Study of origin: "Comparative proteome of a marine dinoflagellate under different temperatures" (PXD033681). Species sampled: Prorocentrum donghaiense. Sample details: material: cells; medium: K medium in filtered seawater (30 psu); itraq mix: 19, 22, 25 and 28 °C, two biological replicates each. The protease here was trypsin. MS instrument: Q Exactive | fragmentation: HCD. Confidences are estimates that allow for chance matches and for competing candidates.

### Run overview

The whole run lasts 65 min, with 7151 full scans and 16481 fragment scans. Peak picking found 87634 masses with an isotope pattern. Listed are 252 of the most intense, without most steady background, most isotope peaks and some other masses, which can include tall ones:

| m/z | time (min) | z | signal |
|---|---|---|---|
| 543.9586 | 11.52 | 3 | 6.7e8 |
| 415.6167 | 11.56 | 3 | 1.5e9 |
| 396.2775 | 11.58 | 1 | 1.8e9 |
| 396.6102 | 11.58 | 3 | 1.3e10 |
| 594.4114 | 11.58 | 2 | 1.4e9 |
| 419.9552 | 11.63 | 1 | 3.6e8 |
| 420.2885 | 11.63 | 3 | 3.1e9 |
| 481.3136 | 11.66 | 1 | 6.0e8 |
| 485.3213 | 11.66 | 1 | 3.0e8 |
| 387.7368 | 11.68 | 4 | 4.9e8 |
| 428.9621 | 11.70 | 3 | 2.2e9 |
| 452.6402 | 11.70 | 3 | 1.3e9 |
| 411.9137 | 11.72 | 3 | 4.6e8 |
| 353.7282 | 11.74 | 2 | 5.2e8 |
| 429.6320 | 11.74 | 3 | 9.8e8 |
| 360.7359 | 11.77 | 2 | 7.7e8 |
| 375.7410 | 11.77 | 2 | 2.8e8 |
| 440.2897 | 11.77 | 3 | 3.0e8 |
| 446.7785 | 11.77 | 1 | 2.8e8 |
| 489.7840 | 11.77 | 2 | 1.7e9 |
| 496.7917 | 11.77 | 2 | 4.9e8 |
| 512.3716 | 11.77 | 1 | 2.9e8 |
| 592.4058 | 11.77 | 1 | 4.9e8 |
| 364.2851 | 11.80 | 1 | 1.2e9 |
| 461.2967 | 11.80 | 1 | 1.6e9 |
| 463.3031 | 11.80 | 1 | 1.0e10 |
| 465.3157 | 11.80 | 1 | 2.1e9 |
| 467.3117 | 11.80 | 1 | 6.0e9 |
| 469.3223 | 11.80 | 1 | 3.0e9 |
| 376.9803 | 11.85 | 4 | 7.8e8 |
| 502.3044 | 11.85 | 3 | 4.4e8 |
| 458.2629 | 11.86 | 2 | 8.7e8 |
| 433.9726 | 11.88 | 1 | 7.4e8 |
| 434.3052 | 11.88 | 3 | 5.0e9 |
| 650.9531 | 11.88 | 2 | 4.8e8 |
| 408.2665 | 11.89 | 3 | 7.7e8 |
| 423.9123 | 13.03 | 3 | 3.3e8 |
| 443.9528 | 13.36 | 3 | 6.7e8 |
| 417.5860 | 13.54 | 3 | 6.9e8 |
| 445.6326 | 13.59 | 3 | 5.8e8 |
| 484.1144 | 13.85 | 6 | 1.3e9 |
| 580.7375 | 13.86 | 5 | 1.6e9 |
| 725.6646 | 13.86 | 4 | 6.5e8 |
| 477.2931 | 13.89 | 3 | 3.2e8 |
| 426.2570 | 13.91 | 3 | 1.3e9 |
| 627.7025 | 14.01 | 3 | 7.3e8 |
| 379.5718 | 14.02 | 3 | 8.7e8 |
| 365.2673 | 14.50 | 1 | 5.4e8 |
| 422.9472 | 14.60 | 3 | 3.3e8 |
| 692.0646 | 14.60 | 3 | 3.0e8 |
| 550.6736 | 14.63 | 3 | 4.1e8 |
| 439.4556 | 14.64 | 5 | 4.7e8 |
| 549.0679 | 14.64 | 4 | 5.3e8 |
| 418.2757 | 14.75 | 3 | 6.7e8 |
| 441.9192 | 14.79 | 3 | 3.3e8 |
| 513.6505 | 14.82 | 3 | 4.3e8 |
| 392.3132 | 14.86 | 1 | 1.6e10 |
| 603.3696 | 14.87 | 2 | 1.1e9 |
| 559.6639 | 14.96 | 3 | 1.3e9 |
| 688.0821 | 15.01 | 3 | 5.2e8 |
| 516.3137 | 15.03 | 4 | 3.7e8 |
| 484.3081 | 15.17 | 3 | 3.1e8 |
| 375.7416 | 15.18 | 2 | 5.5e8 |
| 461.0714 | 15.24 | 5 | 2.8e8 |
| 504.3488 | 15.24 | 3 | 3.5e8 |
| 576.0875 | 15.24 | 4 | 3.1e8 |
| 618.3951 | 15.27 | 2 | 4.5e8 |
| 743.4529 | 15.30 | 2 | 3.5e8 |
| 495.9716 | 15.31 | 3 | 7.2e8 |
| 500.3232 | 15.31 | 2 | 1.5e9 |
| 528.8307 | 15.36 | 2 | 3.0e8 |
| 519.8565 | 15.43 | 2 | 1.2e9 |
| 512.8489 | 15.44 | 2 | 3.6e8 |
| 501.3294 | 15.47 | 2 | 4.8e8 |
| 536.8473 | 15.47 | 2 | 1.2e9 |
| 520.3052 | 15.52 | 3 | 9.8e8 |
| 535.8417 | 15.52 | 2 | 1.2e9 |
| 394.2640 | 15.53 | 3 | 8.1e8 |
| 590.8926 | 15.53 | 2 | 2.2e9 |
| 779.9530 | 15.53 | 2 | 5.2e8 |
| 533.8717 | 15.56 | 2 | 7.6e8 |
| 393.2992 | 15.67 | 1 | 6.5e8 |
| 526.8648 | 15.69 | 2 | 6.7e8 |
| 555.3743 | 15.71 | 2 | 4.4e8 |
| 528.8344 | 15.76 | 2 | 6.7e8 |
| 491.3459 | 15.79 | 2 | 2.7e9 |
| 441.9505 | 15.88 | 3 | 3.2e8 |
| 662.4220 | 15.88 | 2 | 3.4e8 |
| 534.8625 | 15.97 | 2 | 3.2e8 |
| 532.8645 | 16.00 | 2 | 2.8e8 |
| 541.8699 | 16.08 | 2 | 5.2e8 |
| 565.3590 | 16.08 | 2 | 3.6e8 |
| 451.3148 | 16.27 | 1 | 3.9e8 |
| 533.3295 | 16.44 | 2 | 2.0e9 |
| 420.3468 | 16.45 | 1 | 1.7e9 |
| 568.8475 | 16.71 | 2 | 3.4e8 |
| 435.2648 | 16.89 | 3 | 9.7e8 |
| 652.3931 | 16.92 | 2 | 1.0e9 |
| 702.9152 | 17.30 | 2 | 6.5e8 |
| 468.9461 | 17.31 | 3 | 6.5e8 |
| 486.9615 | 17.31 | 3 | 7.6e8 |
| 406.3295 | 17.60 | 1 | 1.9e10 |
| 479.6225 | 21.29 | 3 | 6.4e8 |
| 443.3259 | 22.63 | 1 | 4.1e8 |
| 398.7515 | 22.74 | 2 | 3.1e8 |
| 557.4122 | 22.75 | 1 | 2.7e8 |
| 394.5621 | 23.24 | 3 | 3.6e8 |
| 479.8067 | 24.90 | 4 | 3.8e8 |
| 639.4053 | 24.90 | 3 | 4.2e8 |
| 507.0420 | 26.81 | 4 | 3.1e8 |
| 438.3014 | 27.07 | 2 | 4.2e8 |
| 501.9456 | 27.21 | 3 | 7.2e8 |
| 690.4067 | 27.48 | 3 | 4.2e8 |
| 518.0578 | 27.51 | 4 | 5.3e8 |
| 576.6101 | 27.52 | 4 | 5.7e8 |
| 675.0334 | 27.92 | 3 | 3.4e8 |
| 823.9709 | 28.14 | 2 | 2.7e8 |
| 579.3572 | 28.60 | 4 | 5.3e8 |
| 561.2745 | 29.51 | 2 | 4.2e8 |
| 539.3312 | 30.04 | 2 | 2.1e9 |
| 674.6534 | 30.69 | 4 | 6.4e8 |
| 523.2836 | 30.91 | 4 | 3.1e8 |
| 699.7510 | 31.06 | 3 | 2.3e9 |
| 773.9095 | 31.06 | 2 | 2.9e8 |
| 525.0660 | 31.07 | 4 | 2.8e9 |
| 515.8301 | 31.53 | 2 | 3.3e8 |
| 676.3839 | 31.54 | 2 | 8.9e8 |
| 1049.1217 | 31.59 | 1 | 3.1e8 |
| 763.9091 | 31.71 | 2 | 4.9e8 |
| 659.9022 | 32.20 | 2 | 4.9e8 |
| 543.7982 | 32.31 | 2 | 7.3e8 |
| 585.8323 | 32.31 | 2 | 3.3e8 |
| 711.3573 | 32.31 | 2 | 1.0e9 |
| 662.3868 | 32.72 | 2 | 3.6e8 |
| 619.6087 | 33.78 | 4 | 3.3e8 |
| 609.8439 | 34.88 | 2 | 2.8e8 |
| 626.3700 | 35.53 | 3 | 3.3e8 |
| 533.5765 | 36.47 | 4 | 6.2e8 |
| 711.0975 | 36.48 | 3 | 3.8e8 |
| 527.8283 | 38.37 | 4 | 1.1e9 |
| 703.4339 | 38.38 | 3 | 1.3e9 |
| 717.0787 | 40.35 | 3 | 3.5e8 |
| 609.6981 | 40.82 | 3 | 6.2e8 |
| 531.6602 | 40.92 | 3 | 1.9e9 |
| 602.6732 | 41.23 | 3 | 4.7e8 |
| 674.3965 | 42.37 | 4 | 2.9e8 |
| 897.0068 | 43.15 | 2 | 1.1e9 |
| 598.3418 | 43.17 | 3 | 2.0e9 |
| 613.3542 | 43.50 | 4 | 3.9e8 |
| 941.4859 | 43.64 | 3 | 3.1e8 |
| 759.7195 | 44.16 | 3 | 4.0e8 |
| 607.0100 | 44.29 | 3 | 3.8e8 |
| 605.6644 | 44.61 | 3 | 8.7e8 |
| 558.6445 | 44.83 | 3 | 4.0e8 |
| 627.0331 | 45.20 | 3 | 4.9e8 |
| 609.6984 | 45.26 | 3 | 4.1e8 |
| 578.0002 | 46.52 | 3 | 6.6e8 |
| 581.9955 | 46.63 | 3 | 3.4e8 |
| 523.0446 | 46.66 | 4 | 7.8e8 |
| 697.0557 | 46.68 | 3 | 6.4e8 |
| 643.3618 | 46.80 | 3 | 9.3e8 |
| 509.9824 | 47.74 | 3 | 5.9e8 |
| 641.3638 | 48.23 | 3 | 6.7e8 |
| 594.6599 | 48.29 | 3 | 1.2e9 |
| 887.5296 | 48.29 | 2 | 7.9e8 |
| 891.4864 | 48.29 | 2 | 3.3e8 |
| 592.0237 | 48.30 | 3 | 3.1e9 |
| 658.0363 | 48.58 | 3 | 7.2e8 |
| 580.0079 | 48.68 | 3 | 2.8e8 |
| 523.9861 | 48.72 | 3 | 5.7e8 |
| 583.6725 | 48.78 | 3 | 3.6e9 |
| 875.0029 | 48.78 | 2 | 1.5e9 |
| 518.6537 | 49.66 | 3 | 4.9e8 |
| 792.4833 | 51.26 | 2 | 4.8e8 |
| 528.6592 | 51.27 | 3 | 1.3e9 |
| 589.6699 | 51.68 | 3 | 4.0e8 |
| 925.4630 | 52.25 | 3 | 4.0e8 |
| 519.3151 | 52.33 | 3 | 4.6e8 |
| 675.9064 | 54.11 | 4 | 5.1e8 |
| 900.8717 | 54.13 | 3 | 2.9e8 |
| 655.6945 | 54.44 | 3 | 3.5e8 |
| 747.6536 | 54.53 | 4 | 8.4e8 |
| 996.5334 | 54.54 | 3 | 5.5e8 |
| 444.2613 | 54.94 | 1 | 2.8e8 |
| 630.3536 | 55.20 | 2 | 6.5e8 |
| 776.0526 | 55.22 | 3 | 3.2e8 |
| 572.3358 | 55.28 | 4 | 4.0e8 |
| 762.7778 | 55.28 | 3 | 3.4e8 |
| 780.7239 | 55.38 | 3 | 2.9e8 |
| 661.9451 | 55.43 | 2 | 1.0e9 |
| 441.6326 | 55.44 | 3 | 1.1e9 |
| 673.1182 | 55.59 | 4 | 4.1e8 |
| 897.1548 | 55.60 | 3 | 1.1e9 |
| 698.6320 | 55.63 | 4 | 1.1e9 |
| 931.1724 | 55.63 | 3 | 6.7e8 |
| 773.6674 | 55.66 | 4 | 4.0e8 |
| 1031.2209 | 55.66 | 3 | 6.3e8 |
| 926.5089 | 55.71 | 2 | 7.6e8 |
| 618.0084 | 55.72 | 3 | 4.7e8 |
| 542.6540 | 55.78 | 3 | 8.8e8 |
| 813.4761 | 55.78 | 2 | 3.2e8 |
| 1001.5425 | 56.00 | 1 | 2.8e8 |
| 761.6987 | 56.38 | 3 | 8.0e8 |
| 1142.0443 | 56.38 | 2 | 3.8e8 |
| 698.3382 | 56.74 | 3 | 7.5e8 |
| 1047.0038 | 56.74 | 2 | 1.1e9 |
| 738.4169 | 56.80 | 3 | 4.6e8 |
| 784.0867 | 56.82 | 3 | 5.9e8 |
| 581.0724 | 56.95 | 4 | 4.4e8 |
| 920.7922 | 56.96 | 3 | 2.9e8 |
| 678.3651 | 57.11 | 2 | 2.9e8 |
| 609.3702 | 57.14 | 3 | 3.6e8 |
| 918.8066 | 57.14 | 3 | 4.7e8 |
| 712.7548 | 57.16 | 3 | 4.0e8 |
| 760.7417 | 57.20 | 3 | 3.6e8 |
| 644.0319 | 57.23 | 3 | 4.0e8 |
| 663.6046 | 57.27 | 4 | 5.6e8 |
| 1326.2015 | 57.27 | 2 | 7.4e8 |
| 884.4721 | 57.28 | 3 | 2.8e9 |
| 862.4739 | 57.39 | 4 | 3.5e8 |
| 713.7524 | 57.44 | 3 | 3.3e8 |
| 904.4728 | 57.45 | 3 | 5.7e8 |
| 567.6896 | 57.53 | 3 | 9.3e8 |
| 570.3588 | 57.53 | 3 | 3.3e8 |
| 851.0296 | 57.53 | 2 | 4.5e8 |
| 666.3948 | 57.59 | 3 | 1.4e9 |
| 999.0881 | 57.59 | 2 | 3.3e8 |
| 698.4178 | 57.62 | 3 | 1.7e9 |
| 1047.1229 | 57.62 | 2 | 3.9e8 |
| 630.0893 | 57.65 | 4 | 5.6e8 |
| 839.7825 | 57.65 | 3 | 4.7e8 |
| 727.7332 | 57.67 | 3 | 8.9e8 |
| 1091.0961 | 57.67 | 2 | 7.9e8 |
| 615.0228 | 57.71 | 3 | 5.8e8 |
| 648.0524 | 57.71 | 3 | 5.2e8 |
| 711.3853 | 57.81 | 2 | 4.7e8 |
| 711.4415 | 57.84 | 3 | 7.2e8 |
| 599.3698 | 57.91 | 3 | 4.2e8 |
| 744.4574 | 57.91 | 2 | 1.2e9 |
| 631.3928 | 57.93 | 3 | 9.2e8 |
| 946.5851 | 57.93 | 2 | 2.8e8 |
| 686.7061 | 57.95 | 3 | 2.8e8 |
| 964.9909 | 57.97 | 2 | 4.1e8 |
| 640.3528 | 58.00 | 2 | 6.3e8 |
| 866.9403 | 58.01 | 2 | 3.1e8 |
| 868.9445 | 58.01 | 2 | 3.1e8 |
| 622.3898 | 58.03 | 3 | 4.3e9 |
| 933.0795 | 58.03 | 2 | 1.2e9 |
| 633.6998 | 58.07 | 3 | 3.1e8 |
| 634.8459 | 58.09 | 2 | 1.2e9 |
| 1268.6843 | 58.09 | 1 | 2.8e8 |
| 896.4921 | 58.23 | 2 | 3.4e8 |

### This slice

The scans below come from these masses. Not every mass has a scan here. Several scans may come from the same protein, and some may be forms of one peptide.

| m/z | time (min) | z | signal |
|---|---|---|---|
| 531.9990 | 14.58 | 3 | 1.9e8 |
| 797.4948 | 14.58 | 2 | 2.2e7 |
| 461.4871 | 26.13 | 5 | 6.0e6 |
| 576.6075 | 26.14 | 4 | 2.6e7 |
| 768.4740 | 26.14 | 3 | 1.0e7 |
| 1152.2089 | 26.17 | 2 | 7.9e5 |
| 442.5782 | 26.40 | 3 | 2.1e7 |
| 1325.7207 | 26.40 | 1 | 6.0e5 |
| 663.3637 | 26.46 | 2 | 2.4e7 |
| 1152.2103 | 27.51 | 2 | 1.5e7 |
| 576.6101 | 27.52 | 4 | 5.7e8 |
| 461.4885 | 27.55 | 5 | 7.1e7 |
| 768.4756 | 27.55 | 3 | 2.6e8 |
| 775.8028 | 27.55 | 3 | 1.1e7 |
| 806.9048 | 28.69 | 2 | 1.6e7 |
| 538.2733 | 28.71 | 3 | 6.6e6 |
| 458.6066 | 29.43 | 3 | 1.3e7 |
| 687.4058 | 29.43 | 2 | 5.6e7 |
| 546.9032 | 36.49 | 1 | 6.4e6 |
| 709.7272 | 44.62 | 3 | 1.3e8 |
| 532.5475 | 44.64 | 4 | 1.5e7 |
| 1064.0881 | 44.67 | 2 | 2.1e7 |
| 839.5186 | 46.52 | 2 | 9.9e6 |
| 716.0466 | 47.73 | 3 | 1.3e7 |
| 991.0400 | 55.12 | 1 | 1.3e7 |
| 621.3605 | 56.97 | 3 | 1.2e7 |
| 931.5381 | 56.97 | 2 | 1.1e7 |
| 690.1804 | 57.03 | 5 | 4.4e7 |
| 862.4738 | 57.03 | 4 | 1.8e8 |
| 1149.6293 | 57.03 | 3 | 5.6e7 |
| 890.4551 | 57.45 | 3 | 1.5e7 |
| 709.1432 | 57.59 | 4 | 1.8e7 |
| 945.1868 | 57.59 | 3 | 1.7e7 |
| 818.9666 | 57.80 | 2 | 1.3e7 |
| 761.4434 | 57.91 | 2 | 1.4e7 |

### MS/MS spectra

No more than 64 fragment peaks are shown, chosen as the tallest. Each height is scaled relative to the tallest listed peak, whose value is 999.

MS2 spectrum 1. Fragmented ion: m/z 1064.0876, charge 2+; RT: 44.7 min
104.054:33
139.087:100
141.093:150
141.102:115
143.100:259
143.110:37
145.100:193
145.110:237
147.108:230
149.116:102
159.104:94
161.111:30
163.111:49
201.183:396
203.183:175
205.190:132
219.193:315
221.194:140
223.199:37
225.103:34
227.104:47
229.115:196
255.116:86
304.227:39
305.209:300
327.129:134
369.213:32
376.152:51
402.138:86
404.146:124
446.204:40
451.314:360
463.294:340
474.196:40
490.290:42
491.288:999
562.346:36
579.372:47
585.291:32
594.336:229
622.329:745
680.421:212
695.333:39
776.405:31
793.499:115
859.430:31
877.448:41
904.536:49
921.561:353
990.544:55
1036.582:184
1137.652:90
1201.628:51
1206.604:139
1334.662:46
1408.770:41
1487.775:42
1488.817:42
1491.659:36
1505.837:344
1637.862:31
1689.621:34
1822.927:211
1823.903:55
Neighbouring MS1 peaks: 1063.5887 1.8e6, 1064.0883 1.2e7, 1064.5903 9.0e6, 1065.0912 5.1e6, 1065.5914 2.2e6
Peak assignments:
ion	m/z
y1	451.314
y2	579.372
y3	680.421
y4	793.499
y5	921.561
y6	1036.582
y11	1505.837
b1	491.288
b2	622.329
b4	776.405
b5	877.448
b8	1206.604
b9	1334.662
y2-NH3	562.346
y5-NH3	904.536
y11-NH3	1488.817
b5-H2O	859.430
a1	463.294
a2	594.336
int PGTL	369.213
immonium M	104.054
tag ion	305.209
Proposed sequence: [+304.2054]-WMPGTLTN[+0.9840]QITQK[+304.2054]
Certainty: almost certain, 99%
Competing matches: none

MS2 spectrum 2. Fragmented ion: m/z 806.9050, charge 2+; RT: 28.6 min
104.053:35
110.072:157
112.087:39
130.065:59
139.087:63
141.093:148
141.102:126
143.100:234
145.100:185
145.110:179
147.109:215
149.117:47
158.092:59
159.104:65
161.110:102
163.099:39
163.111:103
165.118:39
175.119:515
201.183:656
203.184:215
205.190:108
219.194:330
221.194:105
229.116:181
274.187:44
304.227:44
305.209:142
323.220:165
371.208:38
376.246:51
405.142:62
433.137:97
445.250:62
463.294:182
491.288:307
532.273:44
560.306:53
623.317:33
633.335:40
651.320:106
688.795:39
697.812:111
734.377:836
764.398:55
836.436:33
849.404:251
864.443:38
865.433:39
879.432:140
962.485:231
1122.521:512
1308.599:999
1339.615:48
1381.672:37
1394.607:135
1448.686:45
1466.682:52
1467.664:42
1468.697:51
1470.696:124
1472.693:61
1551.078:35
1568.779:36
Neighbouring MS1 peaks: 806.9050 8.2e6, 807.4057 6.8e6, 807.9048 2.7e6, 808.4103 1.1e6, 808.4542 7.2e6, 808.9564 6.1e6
Peak assignments:
ion	m/z
y1	175.119
y2	274.187
y4	445.250
y7	734.377
y8	849.404
y9	962.485
y10	1122.521
b1	491.288
b2	651.320
b3	764.398
b4	879.432
b9	1339.615
y1-NH3	158.092
y3-NH3	371.208
a1	463.294
a2	623.317
immonium R-NH3	112.087
tag ion	305.209
Proposed sequence: [+304.2054]-WC[+57.0215]IDSTTGNVR
Certainty: almost certain, 99%
Competing matches: none

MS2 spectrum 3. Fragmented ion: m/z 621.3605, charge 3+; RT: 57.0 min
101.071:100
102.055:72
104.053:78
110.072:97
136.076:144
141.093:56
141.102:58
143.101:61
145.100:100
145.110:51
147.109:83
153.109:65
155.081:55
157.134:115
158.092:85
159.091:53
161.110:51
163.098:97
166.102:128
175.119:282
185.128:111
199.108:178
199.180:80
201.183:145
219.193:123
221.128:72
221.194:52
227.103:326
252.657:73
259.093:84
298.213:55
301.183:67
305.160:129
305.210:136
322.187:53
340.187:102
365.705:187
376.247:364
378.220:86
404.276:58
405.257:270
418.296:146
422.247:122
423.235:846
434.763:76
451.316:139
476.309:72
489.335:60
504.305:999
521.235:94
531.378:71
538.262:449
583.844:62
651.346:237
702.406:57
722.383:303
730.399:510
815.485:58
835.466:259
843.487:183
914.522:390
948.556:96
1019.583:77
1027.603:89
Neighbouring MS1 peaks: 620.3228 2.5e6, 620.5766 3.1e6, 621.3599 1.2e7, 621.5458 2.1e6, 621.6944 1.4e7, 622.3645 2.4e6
Peak assignments:
ion	m/z
y1	175.119
y2	322.187
y3	423.235
y4	538.262
y5	651.346
y6	722.383
y7	835.466
y8	948.556
y9	1019.583
b1	376.247
b2	504.305
b4	730.399
b5	843.487
b6	914.522
b7	1027.603
y1-NH3	158.092
y2-NH3	305.160
y4-NH3	521.235
a2	476.309
a4	702.406
int LA-CO	157.134
int LA	185.128
int PE-CO	199.108
int PE	227.103
int LAI	298.213
int PEL	340.187
immonium Q	101.071
immonium E	102.055
tag ion	305.210
Proposed sequence: [+304.2054]-AQPELAILAIN[+0.9840]TFR
Certainty: almost certain, 99%
Competing matches: none

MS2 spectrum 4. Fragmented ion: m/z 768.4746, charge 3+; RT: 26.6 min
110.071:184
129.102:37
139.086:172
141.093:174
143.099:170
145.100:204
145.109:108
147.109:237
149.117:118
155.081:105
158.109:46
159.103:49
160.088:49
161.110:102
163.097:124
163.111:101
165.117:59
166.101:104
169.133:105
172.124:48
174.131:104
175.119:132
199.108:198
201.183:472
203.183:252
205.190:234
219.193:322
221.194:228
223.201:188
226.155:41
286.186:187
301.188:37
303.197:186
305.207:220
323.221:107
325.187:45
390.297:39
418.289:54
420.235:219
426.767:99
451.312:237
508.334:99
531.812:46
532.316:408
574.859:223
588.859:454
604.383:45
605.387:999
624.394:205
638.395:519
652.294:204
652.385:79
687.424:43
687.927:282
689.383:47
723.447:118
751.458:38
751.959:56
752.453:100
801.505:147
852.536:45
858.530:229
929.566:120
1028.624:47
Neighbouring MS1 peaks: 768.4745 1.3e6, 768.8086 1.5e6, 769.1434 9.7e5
Peak assignments:
ion	m/z
y1	451.312
y2	508.334
y3	605.387
y3++	303.197
y5	801.505
y6	858.530
y7	929.566
y8	1028.624
b1	420.235
b2	852.536
b2++	426.767
b4++	532.316
b5++	588.859
b6++	638.395
b7++	687.927
b8++	723.447
b9++	751.959
y4-NH3	687.424
int GP	155.081
tag ion	305.207
Proposed sequence: [+304.2054]-DK[+304.2054]PNIVVAGPVPGK[+304.2054]
Certainty: almost certain, 99%
Competing matches: none

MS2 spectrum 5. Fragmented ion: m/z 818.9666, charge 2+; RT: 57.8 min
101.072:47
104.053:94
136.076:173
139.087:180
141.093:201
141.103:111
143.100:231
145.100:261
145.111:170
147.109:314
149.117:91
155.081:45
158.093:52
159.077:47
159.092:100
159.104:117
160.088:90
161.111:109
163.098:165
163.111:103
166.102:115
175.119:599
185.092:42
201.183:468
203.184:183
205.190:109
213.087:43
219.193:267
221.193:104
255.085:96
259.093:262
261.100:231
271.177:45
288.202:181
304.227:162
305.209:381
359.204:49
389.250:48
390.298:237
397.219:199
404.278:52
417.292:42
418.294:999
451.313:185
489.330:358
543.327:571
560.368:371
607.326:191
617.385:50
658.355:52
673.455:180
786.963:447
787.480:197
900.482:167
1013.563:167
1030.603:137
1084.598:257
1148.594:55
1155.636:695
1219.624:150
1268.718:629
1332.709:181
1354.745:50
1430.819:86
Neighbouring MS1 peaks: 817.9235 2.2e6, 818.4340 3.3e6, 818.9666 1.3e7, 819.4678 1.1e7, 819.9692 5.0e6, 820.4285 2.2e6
Peak assignments:
ion	m/z
y1	175.119
y2	288.202
y3	389.250
y5	607.326
y10	1148.594
y11	1219.624
b1	418.294
b2	489.330
b3	560.368
b4	673.455
b7	1030.603
y1-NH3	158.093
y2-NH3	271.177
y5-CH4SO	543.327
y9-CH4SO	1013.563
y10-CH4SO	1084.598
y11-CH4SO	1155.636
a1	390.298
precursor-CH4SO++	786.963
immonium M	104.053
tag ion	305.209
Proposed sequence: [+304.2054]-IAAILEDAM[+15.9949]TIR
Certainty: almost certain, 99%
Competing matches: none

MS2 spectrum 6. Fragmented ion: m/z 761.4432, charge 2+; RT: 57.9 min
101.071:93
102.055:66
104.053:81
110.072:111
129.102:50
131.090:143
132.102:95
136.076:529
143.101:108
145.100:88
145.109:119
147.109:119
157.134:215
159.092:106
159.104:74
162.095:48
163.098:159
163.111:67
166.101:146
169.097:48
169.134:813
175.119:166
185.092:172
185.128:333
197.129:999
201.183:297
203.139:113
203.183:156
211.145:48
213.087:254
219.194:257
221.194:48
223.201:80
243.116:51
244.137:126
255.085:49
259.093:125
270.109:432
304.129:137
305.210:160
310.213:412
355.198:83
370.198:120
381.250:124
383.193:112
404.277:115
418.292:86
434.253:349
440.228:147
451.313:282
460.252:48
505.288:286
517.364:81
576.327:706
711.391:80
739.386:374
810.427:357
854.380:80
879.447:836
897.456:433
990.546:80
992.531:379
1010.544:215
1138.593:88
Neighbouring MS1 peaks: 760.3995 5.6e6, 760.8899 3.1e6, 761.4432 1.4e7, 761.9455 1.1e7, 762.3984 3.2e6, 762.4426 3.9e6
Peak assignments:
ion	m/z
y1	132.102
y2	203.139
b1	434.253
b2	505.288
b3	576.327
b4	739.386
b5	810.427
b6	897.456
b7	1010.544
y2-H2O	185.128
b6-H2O	879.447
b7-H2O	992.531
a4	711.391
int IPV	310.213
int PVLA	381.250
immonium E	102.055
immonium Y	136.076
tag ion	305.210
Proposed sequence: [+304.2054]-EAAYASIPVLAL
Certainty: almost certain, 99%
Competing matches: none

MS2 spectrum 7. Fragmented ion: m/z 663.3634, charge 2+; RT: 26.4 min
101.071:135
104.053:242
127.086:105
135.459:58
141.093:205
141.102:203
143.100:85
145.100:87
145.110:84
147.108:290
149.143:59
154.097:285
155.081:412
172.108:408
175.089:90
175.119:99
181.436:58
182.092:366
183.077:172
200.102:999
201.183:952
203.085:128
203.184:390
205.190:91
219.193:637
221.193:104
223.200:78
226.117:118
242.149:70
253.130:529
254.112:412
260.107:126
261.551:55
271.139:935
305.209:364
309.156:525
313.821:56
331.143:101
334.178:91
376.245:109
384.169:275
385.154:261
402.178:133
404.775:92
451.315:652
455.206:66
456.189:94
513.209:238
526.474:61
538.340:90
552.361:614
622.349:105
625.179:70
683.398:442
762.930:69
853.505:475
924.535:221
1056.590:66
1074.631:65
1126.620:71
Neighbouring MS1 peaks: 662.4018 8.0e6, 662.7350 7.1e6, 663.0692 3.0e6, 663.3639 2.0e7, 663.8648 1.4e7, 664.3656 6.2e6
Peak assignments:
ion	m/z
y1	451.315
y2	552.361
y3	683.398
y5	853.505
y6	924.535
y8	1126.620
b2	200.102
b3	271.139
b4	402.178
b2-H2O	182.092
b2-NH3	183.077
b3-H2O	253.130
b3-NH3	254.112
b4-H2O	384.169
b4-NH3	385.154
b5-H2O	455.206
b5-NH3	456.189
b6-NH3	513.209
a1	101.071
a2	172.108
int AM-CO	175.089
int AM	203.085
int AGL	242.149
int MAG	260.107
int AMAG	331.143
immonium M	104.053
tag ion	305.209
Proposed sequence: QAAMAGLMTK[+304.2054]
Certainty: almost certain, 99%
Competing matches: none

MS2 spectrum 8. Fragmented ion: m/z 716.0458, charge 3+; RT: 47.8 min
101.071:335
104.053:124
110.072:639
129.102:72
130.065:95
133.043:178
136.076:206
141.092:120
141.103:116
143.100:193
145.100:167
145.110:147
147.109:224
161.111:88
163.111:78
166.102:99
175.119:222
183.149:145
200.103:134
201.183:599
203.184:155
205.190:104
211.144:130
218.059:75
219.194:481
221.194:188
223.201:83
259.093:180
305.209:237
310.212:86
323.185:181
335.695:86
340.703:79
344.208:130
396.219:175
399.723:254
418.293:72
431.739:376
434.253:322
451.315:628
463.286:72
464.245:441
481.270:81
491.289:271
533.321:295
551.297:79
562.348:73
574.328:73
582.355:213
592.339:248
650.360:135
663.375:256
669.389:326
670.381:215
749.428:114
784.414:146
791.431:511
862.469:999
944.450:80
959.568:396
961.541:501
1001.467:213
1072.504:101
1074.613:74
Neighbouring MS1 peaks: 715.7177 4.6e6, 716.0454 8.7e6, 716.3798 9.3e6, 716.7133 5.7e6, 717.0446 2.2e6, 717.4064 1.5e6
Peak assignments:
ion	m/z
y1	451.315
y2	582.355
y3	669.389
y4	784.414
y5	944.450
y6	1001.467
y7	1072.504
b1	491.289
b2	592.339
b3	663.375
b4	791.431
b5	862.469
b6	961.541
b7	1074.613
b2-H2O	574.328
immonium Q	101.071
immonium M	104.053
immonium C(cam)	133.043
tag ion	305.209
Proposed sequence: [+304.2054]-WTAQAVLAGC[+57.0215]DSMK[+304.2054]
Certainty: almost certain, 99%
Competing matches: none

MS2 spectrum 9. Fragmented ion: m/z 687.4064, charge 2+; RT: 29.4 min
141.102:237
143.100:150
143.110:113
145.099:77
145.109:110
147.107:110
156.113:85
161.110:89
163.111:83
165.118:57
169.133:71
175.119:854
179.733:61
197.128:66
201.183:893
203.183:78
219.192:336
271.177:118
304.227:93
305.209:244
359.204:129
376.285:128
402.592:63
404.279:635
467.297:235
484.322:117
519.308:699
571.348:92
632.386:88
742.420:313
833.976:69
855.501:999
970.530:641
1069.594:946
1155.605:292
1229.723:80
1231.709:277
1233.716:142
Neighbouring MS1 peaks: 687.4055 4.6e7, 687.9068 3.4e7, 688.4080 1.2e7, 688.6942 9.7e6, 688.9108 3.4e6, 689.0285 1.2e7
Peak assignments:
ion	m/z
y1	175.119
y4	484.322
y5	571.348
y7	742.420
y8	855.501
y9	970.530
b1	404.279
b2	519.308
b3	632.386
y2-NH3	271.177
y4-NH3	467.297
b8-NH3	1069.594
a1	376.285
int PV-CO	169.133
int PV	197.128
tag ion	305.209
Proposed sequence: [+304.2054]-VDLGNSPVIR
Certainty: almost certain, 99%
Competing matches: none

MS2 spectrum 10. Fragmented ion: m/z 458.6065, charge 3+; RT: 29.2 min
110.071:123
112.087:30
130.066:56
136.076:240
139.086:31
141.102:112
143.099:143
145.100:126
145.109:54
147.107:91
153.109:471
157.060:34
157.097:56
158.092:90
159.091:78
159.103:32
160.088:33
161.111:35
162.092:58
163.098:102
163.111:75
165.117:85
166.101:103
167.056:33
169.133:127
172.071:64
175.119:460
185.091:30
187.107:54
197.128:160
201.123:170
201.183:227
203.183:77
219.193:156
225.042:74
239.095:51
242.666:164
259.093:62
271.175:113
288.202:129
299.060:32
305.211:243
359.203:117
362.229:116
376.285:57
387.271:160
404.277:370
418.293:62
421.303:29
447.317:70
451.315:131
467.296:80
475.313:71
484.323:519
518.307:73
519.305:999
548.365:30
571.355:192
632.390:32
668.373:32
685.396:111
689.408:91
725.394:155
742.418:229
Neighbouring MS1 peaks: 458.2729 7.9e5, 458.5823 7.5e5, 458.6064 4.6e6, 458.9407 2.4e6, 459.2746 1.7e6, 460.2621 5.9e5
The same neutral mass as scan 9, in a different charge state and at about the same time. Recurring here: that scan's b1, b2, b3, y1, y4, y5 and y7.
Peak assignments:
ion	m/z
y1	175.119
y2	288.202
y3	387.271
y4	484.323
y4++	242.666
y5	571.355
y6	685.396
y7	742.418
b1	404.277
b2	519.305
b3	632.390
b4	689.408
y1-NH3	158.092
y2-NH3	271.175
y4-NH3	467.296
y6-NH3	668.373
y7-NH3	725.394
a1	376.285
int SP-CO	157.097
int PV-CO	169.133
int GN	172.071
int SP	185.091
int PV	197.128
immonium R-NH3	112.087
tag ion	305.211
Proposed sequence: [+304.2054]-VDLGNSPVIR
Certainty: almost certain, 99%
Competing matches: none

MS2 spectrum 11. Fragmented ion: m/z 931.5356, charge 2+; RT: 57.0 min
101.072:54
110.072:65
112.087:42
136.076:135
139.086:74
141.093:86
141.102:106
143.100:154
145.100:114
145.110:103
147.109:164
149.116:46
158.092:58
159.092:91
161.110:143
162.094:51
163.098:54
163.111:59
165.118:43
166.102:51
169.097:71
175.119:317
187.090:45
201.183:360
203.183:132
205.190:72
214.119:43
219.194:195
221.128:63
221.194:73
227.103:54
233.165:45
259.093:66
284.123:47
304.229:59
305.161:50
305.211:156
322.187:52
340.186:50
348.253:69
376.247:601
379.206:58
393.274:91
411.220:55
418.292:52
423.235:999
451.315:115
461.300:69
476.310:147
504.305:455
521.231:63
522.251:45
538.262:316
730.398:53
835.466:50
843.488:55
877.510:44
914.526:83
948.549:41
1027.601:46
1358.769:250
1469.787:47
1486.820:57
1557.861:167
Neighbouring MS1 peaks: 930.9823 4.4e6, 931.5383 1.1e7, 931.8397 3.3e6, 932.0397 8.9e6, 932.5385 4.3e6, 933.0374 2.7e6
Same neutral mass as scan 3, in a different charge state and at about the same time. Shared peaks include scan 3's b6, b7, y1, y2, y3, y4, y7 and y8.
Peak assignments:
ion	m/z
y1	175.119
y2	322.187
y3	423.235
y4	538.262
y7	835.466
y8	948.549
y12	1358.769
y13	1486.820
b1	376.247
b2	504.305
b4	730.398
b5	843.488
b6	914.526
b7	1027.601
y1-NH3	158.092
y2-NH3	305.161
y4-NH3	521.231
y13-NH3	1469.787
a1	348.253
a2	476.310
int PE	227.103
int PEL	340.186
int PELA	411.220
immonium Q	101.072
immonium R-NH3	112.087
tag ion	305.211
Proposed sequence: [+304.2054]-AQPELAILAIN[+0.9840]TFR
Certainty: almost certain, 99%
Competing matches: none

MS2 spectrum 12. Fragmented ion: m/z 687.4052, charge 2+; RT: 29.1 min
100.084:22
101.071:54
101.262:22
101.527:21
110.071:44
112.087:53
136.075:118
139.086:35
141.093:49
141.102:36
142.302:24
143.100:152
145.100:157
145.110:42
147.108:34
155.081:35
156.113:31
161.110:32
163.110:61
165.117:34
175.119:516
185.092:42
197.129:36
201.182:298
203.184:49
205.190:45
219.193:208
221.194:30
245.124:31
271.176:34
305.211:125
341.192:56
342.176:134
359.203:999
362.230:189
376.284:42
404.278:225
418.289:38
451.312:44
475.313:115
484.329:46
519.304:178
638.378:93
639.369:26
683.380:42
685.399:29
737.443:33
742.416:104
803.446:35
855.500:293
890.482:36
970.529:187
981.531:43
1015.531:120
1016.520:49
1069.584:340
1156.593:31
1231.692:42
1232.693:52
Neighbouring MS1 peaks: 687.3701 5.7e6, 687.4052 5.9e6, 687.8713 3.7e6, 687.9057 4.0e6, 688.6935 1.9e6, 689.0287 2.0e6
The same neutral mass as scan 10, at another charge and at about the same time. Shared peaks include that scan's b1, b2, y1, y4, y6 and y7.
Peak assignments:
ion	m/z
y1	175.119
y4	484.329
y6	685.399
y7	742.416
y8	855.500
y9	970.529
b1	404.278
b2	519.304
b5	803.446
b6	890.482
y2-NH3	271.176
b8-NH3	1069.584
a1	376.284
immonium R-NH3	112.087
tag ion	305.211
Proposed sequence: [+304.2054]-VDLGNSPVIR
Certainty: almost certain, 99%
Competing matches: none

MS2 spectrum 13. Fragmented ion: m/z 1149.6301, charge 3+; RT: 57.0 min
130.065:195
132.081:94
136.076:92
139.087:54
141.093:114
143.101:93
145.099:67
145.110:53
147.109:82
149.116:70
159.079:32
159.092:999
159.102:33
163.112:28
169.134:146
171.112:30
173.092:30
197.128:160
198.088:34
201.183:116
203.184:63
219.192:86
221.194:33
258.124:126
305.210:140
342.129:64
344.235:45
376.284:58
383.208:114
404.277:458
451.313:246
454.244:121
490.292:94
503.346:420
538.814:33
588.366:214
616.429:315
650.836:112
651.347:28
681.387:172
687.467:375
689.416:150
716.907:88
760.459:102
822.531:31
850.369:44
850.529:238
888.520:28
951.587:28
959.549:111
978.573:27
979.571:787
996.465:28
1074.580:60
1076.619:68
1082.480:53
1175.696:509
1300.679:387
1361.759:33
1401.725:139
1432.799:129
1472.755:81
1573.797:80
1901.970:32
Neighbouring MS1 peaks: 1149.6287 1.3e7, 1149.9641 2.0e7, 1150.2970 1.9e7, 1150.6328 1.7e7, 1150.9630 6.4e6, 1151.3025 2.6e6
Peak assignments:
ion	m/z
y1	451.313
y2	588.366
y3	689.416
y4	760.459
y5	888.520
y6	959.549
y7	1074.580
y9	1300.679
y9++	650.836
y10	1401.725
y11	1472.755
y12	1573.797
y16	1901.970
b1	404.277
b2	503.346
b3	616.429
b4	687.467
b5	850.529
b6	979.571
b7	1076.619
b8	1175.696
b9	1361.759
b10	1432.799
a1	376.284
a5	822.531
int PV-CO	169.134
int IG	171.112
int TA	173.092
int PV	197.128
int WA	258.124
int PED	342.129
int PVW	383.208
int PVWA	454.244
immonium Y	136.076
immonium W	159.092
tag ion	305.210
Proposed sequence: [+304.2054]-VVLAYEPVWAIGTGLTATPEDAQATHK[+304.2054]
Certainty: highly likely, 95%
Competing matches: none

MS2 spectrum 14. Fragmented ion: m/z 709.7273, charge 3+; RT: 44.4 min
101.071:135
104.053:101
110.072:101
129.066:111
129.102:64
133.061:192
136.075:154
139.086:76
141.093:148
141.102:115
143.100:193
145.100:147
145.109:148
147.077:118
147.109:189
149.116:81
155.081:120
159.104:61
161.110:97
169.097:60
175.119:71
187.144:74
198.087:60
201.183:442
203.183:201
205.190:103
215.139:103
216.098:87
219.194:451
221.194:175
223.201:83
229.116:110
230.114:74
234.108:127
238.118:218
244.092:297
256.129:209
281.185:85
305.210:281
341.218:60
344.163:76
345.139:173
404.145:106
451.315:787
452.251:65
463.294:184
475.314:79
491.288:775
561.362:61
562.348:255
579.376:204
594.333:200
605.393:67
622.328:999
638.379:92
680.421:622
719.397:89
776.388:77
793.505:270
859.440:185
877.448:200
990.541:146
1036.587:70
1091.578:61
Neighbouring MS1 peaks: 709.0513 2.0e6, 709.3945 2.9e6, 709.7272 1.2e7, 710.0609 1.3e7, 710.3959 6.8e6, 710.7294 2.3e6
Same neutral mass as scan 1, at another charge and at about the same time. Recurring here: scan 1's b1, b2, b5, y1, y2, y3, y4 and y6.
Peak assignments:
ion	m/z
y1	451.315
y2	579.376
y3	680.421
y4	793.505
y6	1036.587
b1	491.288
b2	622.328
b5	877.448
b6	990.541
b7	1091.578
y2-H2O	561.362
y2-NH3	562.348
b5-H2O	859.440
a1	463.294
a2	594.333
int PG	155.081
int TL-CO	187.144
int TL	215.139
int N[+0.9840]Q-CO	216.098
int TQ	230.114
int PGT-H2O	238.118
int N[+0.9840]Q	244.092
int PGT	256.129
int TN[+0.9840]Q	345.139
immonium Q	101.071
immonium M	104.053
tag ion	305.210
Proposed sequence: [+304.2054]-WMPGTLTN[+0.9840]QITQK[+304.2054]
Certainty: highly likely, 85%
Competing matches: [+304.2054]-WMPGTLTNQ[+0.9840]ITQK[+304.2054] (less likely, 15%)

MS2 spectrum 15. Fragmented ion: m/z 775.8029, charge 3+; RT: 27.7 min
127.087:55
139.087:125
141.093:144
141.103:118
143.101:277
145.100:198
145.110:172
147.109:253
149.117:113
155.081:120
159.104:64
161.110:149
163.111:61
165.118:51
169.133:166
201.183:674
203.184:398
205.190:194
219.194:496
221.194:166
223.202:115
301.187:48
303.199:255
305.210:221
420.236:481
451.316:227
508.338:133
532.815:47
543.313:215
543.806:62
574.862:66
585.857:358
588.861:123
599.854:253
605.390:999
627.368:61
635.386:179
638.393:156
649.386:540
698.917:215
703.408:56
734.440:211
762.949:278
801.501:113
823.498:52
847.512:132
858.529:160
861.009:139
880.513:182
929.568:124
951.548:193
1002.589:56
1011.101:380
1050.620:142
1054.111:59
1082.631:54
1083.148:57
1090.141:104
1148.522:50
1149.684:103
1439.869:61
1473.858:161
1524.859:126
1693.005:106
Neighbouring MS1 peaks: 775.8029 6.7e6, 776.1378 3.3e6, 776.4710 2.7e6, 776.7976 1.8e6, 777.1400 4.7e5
Peak assignments: none made
Proposed sequence: none found

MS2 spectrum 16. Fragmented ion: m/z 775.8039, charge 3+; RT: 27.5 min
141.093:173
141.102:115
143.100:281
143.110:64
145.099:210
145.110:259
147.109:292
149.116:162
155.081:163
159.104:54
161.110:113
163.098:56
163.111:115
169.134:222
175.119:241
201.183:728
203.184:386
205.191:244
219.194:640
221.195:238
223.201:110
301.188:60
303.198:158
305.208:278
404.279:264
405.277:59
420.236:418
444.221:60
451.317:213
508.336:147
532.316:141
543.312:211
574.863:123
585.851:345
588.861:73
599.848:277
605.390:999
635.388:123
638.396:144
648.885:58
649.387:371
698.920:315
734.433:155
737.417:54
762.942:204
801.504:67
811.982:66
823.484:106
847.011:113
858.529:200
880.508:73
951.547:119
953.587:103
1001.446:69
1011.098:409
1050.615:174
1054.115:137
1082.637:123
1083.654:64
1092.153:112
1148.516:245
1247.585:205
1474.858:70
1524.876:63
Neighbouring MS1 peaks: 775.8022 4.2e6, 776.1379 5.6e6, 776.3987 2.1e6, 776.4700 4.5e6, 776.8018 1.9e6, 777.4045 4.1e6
Peak assignments: none made
Proposed sequence: not identified

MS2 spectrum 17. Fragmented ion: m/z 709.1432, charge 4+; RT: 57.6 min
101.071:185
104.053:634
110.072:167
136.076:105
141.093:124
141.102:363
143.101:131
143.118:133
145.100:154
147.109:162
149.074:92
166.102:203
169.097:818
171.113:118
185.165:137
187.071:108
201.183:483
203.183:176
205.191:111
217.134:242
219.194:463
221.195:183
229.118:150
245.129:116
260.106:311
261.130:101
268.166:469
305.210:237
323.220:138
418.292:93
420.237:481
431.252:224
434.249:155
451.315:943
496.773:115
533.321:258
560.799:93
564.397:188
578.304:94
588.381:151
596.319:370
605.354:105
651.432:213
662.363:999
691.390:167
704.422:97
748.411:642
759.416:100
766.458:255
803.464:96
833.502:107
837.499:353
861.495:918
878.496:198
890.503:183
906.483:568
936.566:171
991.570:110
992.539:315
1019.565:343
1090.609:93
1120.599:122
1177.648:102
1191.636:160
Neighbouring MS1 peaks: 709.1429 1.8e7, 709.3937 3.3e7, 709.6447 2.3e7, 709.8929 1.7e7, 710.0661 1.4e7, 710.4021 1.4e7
Peak assignments:
ion	m/z
y1	451.315
y4	803.464
y5	890.503
y7	1090.609
y8	1177.648
b1	420.237
b2	533.321
b3	662.363
b4	759.416
b5	906.483
b6	1019.565
a6	991.570
int PAV	268.166
immonium H	110.072
tag ion	305.210
Proposed sequence: [+304.2054]-DLEPFLPAVVEAASSISNTHK[+304.2054]
Certainty: almost certain, 99%
Competing matches: none

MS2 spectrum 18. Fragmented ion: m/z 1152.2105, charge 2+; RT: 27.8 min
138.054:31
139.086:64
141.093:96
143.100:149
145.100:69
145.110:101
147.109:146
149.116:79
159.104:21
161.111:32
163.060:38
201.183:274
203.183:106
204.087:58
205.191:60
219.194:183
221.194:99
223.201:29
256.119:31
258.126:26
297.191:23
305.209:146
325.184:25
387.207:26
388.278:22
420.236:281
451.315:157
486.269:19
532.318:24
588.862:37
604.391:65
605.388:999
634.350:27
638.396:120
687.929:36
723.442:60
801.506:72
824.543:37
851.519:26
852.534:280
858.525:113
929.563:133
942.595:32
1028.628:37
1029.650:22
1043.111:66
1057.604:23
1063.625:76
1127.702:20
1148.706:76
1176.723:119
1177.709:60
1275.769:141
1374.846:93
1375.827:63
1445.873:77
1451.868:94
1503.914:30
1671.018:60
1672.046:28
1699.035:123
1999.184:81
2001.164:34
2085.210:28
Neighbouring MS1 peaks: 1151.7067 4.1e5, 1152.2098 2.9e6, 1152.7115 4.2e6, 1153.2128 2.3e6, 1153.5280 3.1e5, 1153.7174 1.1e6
Same neutral mass as scan 4, in a different charge state. The peaks in common include that scan's b7++, b8++, y1, y3, y5, y6, y7 and y8.
Peak assignments:
ion	m/z
y1	451.315
y3	605.388
y5	801.506
y6	858.525
y7	929.563
y8	1028.628
y9	1127.702
y12	1451.868
y13++	942.595
b1	420.236
b2	852.534
b4	1063.625
b5	1176.723
b6	1275.769
b7	1374.846
b7++	687.929
b8	1445.873
b8++	723.442
b11	1699.035
a2	824.543
a11	1671.018
int PNI	325.184
tag ion	305.209
Proposed sequence: [+304.2054]-DK[+304.2054]PNIVVAGPVPGK[+304.2054]
Certainty: almost certain, 99%
Competing matches: none

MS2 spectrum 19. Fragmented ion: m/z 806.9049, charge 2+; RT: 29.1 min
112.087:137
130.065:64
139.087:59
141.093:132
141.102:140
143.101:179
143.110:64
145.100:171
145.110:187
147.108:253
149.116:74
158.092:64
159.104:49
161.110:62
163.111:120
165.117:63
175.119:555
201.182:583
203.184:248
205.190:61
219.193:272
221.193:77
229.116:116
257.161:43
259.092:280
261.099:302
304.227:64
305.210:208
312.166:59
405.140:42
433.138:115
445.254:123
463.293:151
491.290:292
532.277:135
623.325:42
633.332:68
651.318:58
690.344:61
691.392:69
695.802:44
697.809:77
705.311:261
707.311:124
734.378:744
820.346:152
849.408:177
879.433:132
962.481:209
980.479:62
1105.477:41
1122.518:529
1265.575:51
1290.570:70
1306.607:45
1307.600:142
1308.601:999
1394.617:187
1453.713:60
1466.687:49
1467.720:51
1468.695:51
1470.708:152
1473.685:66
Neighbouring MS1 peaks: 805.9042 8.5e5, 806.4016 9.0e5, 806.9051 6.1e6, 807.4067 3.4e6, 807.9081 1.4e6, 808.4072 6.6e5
Same precursor as scan 2. Shared peaks include that scan's b2, b4, y1, y4, y7, y8, y9 and y10.
Peak assignments:
ion	m/z
y1	175.119
y4	445.254
y7	734.378
y8	849.408
y9	962.481
y10	1122.518
b1	491.290
b2	651.318
b4	879.433
y1-NH3	158.092
y2-NH3	257.161
a1	463.293
a2	623.325
immonium R-NH3	112.087
tag ion	305.210
Proposed sequence: [+304.2054]-WC[+57.0215]IDSTTGNVR
Certainty: highly likely, 95%
Competing matches: none

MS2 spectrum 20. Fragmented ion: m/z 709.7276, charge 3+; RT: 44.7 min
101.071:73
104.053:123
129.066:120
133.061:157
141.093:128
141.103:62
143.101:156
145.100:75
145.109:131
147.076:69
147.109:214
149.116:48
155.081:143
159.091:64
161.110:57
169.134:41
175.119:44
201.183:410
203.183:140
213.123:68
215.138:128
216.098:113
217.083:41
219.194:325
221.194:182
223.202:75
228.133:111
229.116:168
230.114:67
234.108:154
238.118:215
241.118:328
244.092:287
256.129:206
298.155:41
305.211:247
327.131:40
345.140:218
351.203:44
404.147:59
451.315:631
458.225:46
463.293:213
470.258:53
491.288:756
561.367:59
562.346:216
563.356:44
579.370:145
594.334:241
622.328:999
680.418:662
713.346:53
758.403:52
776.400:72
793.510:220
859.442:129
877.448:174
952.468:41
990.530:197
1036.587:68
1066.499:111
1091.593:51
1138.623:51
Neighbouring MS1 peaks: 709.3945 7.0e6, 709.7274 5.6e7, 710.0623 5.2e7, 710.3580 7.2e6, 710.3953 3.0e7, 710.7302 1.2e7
Same neutral mass as scan 1, in a different charge state and at about the same time. Recurring here: scan 1's b2, b4, b5, y1, y2, y3, y4 and y6.
Peak assignments:
ion	m/z
y1	451.315
y2	579.370
y3	680.418
y4	793.510
y6	1036.587
b1	491.288
b2	622.328
b4	776.400
b5	877.448
b6	990.530
y2-NH3	562.346
b5-H2O	859.442
a1	463.293
a2	594.334
int PG	155.081
int TL	215.138
int N[+0.9840]Q-CO	216.098
int TQ	230.114
int PGT-H2O	238.118
int N[+0.9840]Q	244.092
int PGT	256.129
int TN[+0.9840]Q	345.140
int PGTLT	470.258
immonium Q	101.071
immonium M	104.053
immonium W	159.091
tag ion	305.211
Proposed sequence: [+304.2054]-WMPGTLTN[+0.9840]QITQK[+304.2054]
Certainty: more likely than not, 65%
Competing matches: [+304.2054]-WMPGTLTNQ[+0.9840]ITQK[+304.2054] (less likely, 20%)

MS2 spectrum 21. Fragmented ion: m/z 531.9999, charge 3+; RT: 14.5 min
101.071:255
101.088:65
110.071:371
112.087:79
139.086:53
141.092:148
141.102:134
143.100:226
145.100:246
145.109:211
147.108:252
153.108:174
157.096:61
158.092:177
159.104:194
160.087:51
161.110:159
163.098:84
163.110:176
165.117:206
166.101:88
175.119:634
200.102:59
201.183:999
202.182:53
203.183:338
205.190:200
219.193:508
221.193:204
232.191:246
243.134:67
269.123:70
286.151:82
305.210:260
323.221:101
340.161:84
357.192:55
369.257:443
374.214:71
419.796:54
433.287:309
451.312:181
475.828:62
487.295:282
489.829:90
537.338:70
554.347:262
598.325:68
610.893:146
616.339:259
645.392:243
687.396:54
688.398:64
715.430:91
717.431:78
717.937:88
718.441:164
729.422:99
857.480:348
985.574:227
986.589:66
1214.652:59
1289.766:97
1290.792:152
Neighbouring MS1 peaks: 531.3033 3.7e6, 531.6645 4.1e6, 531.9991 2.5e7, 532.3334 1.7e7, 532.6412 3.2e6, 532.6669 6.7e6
Peak assignments:
ion	m/z
y1	175.119
y3	374.214
y4	487.295
y5	616.339
y6	729.422
y7	857.480
b1++	369.257
b2++	433.287
b3++	489.829
b4++	554.347
b5++	610.893
y1-NH3	158.092
y2-NH3	286.151
y5-H2O	598.325
immonium Q	101.071
immonium R-NH3	112.087
tag ion	305.210
Proposed sequence: [+304.2054]-K[+304.2054]QIELAQR
Certainty: almost certain, 99%
Competing matches: none

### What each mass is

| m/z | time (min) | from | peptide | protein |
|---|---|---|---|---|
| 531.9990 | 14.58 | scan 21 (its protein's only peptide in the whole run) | [+304.2054]-K[+304.2054]QIELAQR | Uncharacterized protein (A0ABN9RSR9) (rests on one peptide) |
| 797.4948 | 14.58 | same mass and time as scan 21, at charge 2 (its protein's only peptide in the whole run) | [+304.2054]-K[+304.2054]QIELAQR | Uncharacterized protein (A0ABN9RSR9) (rests on one peptide) |
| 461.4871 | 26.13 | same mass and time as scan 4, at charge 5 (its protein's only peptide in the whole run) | [+304.2054]-DK[+304.2054]PNIVVAGPVPGK[+304.2054] | Cytochrome f large domain-containing protein (A0ABN9VA25) (rests on one peptide) |
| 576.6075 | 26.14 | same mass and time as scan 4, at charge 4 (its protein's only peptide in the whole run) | [+304.2054]-DK[+304.2054]PNIVVAGPVPGK[+304.2054] | Cytochrome f large domain-containing protein (A0ABN9VA25) (rests on one peptide) |
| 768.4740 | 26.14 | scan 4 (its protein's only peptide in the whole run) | [+304.2054]-DK[+304.2054]PNIVVAGPVPGK[+304.2054] | Cytochrome f large domain-containing protein (A0ABN9VA25) (rests on one peptide) |
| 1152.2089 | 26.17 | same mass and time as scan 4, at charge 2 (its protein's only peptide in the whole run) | [+304.2054]-DK[+304.2054]PNIVVAGPVPGK[+304.2054] | Cytochrome f large domain-containing protein (A0ABN9VA25) (rests on one peptide) |
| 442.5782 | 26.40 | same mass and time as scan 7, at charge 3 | QAAMAGLMTK[+304.2054] | ABC transporter domain-containing protein (A0ABN9RVK7) |
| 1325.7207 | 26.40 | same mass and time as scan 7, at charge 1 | QAAMAGLMTK[+304.2054] | ABC transporter domain-containing protein (A0ABN9RVK7) |
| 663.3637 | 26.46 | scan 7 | QAAMAGLMTK[+304.2054] | ABC transporter domain-containing protein (A0ABN9RVK7) |
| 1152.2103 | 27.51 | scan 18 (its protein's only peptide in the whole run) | [+304.2054]-DK[+304.2054]PNIVVAGPVPGK[+304.2054] | Cytochrome f large domain-containing protein (A0ABN9VA25) (rests on one peptide) |
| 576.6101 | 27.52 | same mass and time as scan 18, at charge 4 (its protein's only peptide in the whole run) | [+304.2054]-DK[+304.2054]PNIVVAGPVPGK[+304.2054] | Cytochrome f large domain-containing protein (A0ABN9VA25) (rests on one peptide) |
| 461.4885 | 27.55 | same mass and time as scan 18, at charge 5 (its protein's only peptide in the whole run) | [+304.2054]-DK[+304.2054]PNIVVAGPVPGK[+304.2054] | Cytochrome f large domain-containing protein (A0ABN9VA25) (rests on one peptide) |
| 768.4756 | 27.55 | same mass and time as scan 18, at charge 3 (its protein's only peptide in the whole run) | [+304.2054]-DK[+304.2054]PNIVVAGPVPGK[+304.2054] | Cytochrome f large domain-containing protein (A0ABN9VA25) (rests on one peptide) |
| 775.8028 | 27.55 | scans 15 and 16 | unknown | - |
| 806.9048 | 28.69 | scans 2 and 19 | [+304.2054]-WC[+57.0215]IDSTTGNVR | ABC transporter domain-containing protein (A0ABN9RVK7) |
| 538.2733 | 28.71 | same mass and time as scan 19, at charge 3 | [+304.2054]-WC[+57.0215]IDSTTGNVR | ABC transporter domain-containing protein (A0ABN9RVK7) |
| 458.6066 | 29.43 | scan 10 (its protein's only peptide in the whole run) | [+304.2054]-VDLGNSPVIR | Uncharacterized protein (A0ABN9TYU0) (rests on one peptide) |
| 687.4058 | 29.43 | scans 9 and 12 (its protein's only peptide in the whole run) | [+304.2054]-VDLGNSPVIR | Uncharacterized protein (A0ABN9TYU0) (rests on one peptide) |
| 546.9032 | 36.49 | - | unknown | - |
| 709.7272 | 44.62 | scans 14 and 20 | [+304.2054]-WMPGTLTN[+0.9840]QITQK[+304.2054] (site uncertain) | Small ribosomal subunit protein uS2 (A0ABN9Q667) |
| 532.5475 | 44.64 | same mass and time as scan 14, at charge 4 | [+304.2054]-WMPGTLTN[+0.9840]QITQK[+304.2054] (site uncertain) | Small ribosomal subunit protein uS2 (A0ABN9Q667) |
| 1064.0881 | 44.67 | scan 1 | [+304.2054]-WMPGTLTN[+0.9840]QITQK[+304.2054] | Small ribosomal subunit protein uS2 (A0ABN9Q667) |
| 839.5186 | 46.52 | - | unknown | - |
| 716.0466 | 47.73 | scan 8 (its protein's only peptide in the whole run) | [+304.2054]-WTAQAVLAGC[+57.0215]DSMK[+304.2054] | EIF3d (A0ABN9YIQ7) (rests on one peptide) |
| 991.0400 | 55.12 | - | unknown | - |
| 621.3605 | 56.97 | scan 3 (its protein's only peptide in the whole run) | [+304.2054]-AQPELAILAIN[+0.9840]TFR | Clathrin/coatomer adaptor adaptin-like N-terminal domain-containing protein (A0ABN9PH44) (rests on one peptide) |
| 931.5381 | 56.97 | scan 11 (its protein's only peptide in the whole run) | [+304.2054]-AQPELAILAIN[+0.9840]TFR | Clathrin/coatomer adaptor adaptin-like N-terminal domain-containing protein (A0ABN9PH44) (rests on one peptide) |
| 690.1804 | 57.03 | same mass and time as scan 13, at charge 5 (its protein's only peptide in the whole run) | [+304.2054]-VVLAYEPVWAIGTGLTATPEDAQATHK[+304.2054] | Triosephosphate isomerase (A0ABN9XQS5) (rests on one peptide) |
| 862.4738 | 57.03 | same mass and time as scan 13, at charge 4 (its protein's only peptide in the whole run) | [+304.2054]-VVLAYEPVWAIGTGLTATPEDAQATHK[+304.2054] | Triosephosphate isomerase (A0ABN9XQS5) (rests on one peptide) |
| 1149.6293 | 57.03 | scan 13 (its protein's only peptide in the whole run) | [+304.2054]-VVLAYEPVWAIGTGLTATPEDAQATHK[+304.2054] | Triosephosphate isomerase (A0ABN9XQS5) (rests on one peptide) |
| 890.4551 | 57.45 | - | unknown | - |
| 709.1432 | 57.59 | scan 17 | [+304.2054]-DLEPFLPAVVEAASSISNTHK[+304.2054] | ABC transporter domain-containing protein (A0ABN9RVK7) |
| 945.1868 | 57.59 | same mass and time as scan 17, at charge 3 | [+304.2054]-DLEPFLPAVVEAASSISNTHK[+304.2054] | ABC transporter domain-containing protein (A0ABN9RVK7) |
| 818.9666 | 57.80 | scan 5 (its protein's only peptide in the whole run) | [+304.2054]-IAAILEDAM[+15.9949]TIR | Superoxide dismutase (A0ABN9VJ71) (rests on one peptide) |
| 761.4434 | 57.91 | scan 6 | [+304.2054]-EAAYASIPVLAL | Small ribosomal subunit protein uS2 (A0ABN9Q667) |

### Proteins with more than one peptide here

- Scans 1, 6, 14 and 20: 2 peptides of Small ribosomal subunit protein uS2 (PCOR1329_LOCUS8151, A0ABN9Q667, Prorocentrum cordatum). These scans cover residues 97-109 and 130-141 of its 266 residues.
- Scans 2, 7, 17 and 19: 3 peptides of ABC transporter domain-containing protein (PCOR1329_LOCUS23944, A0ABN9RVK7, Prorocentrum cordatum). These scans cover residues 160-180, 759-769 and 844-853 of its 1042 residues.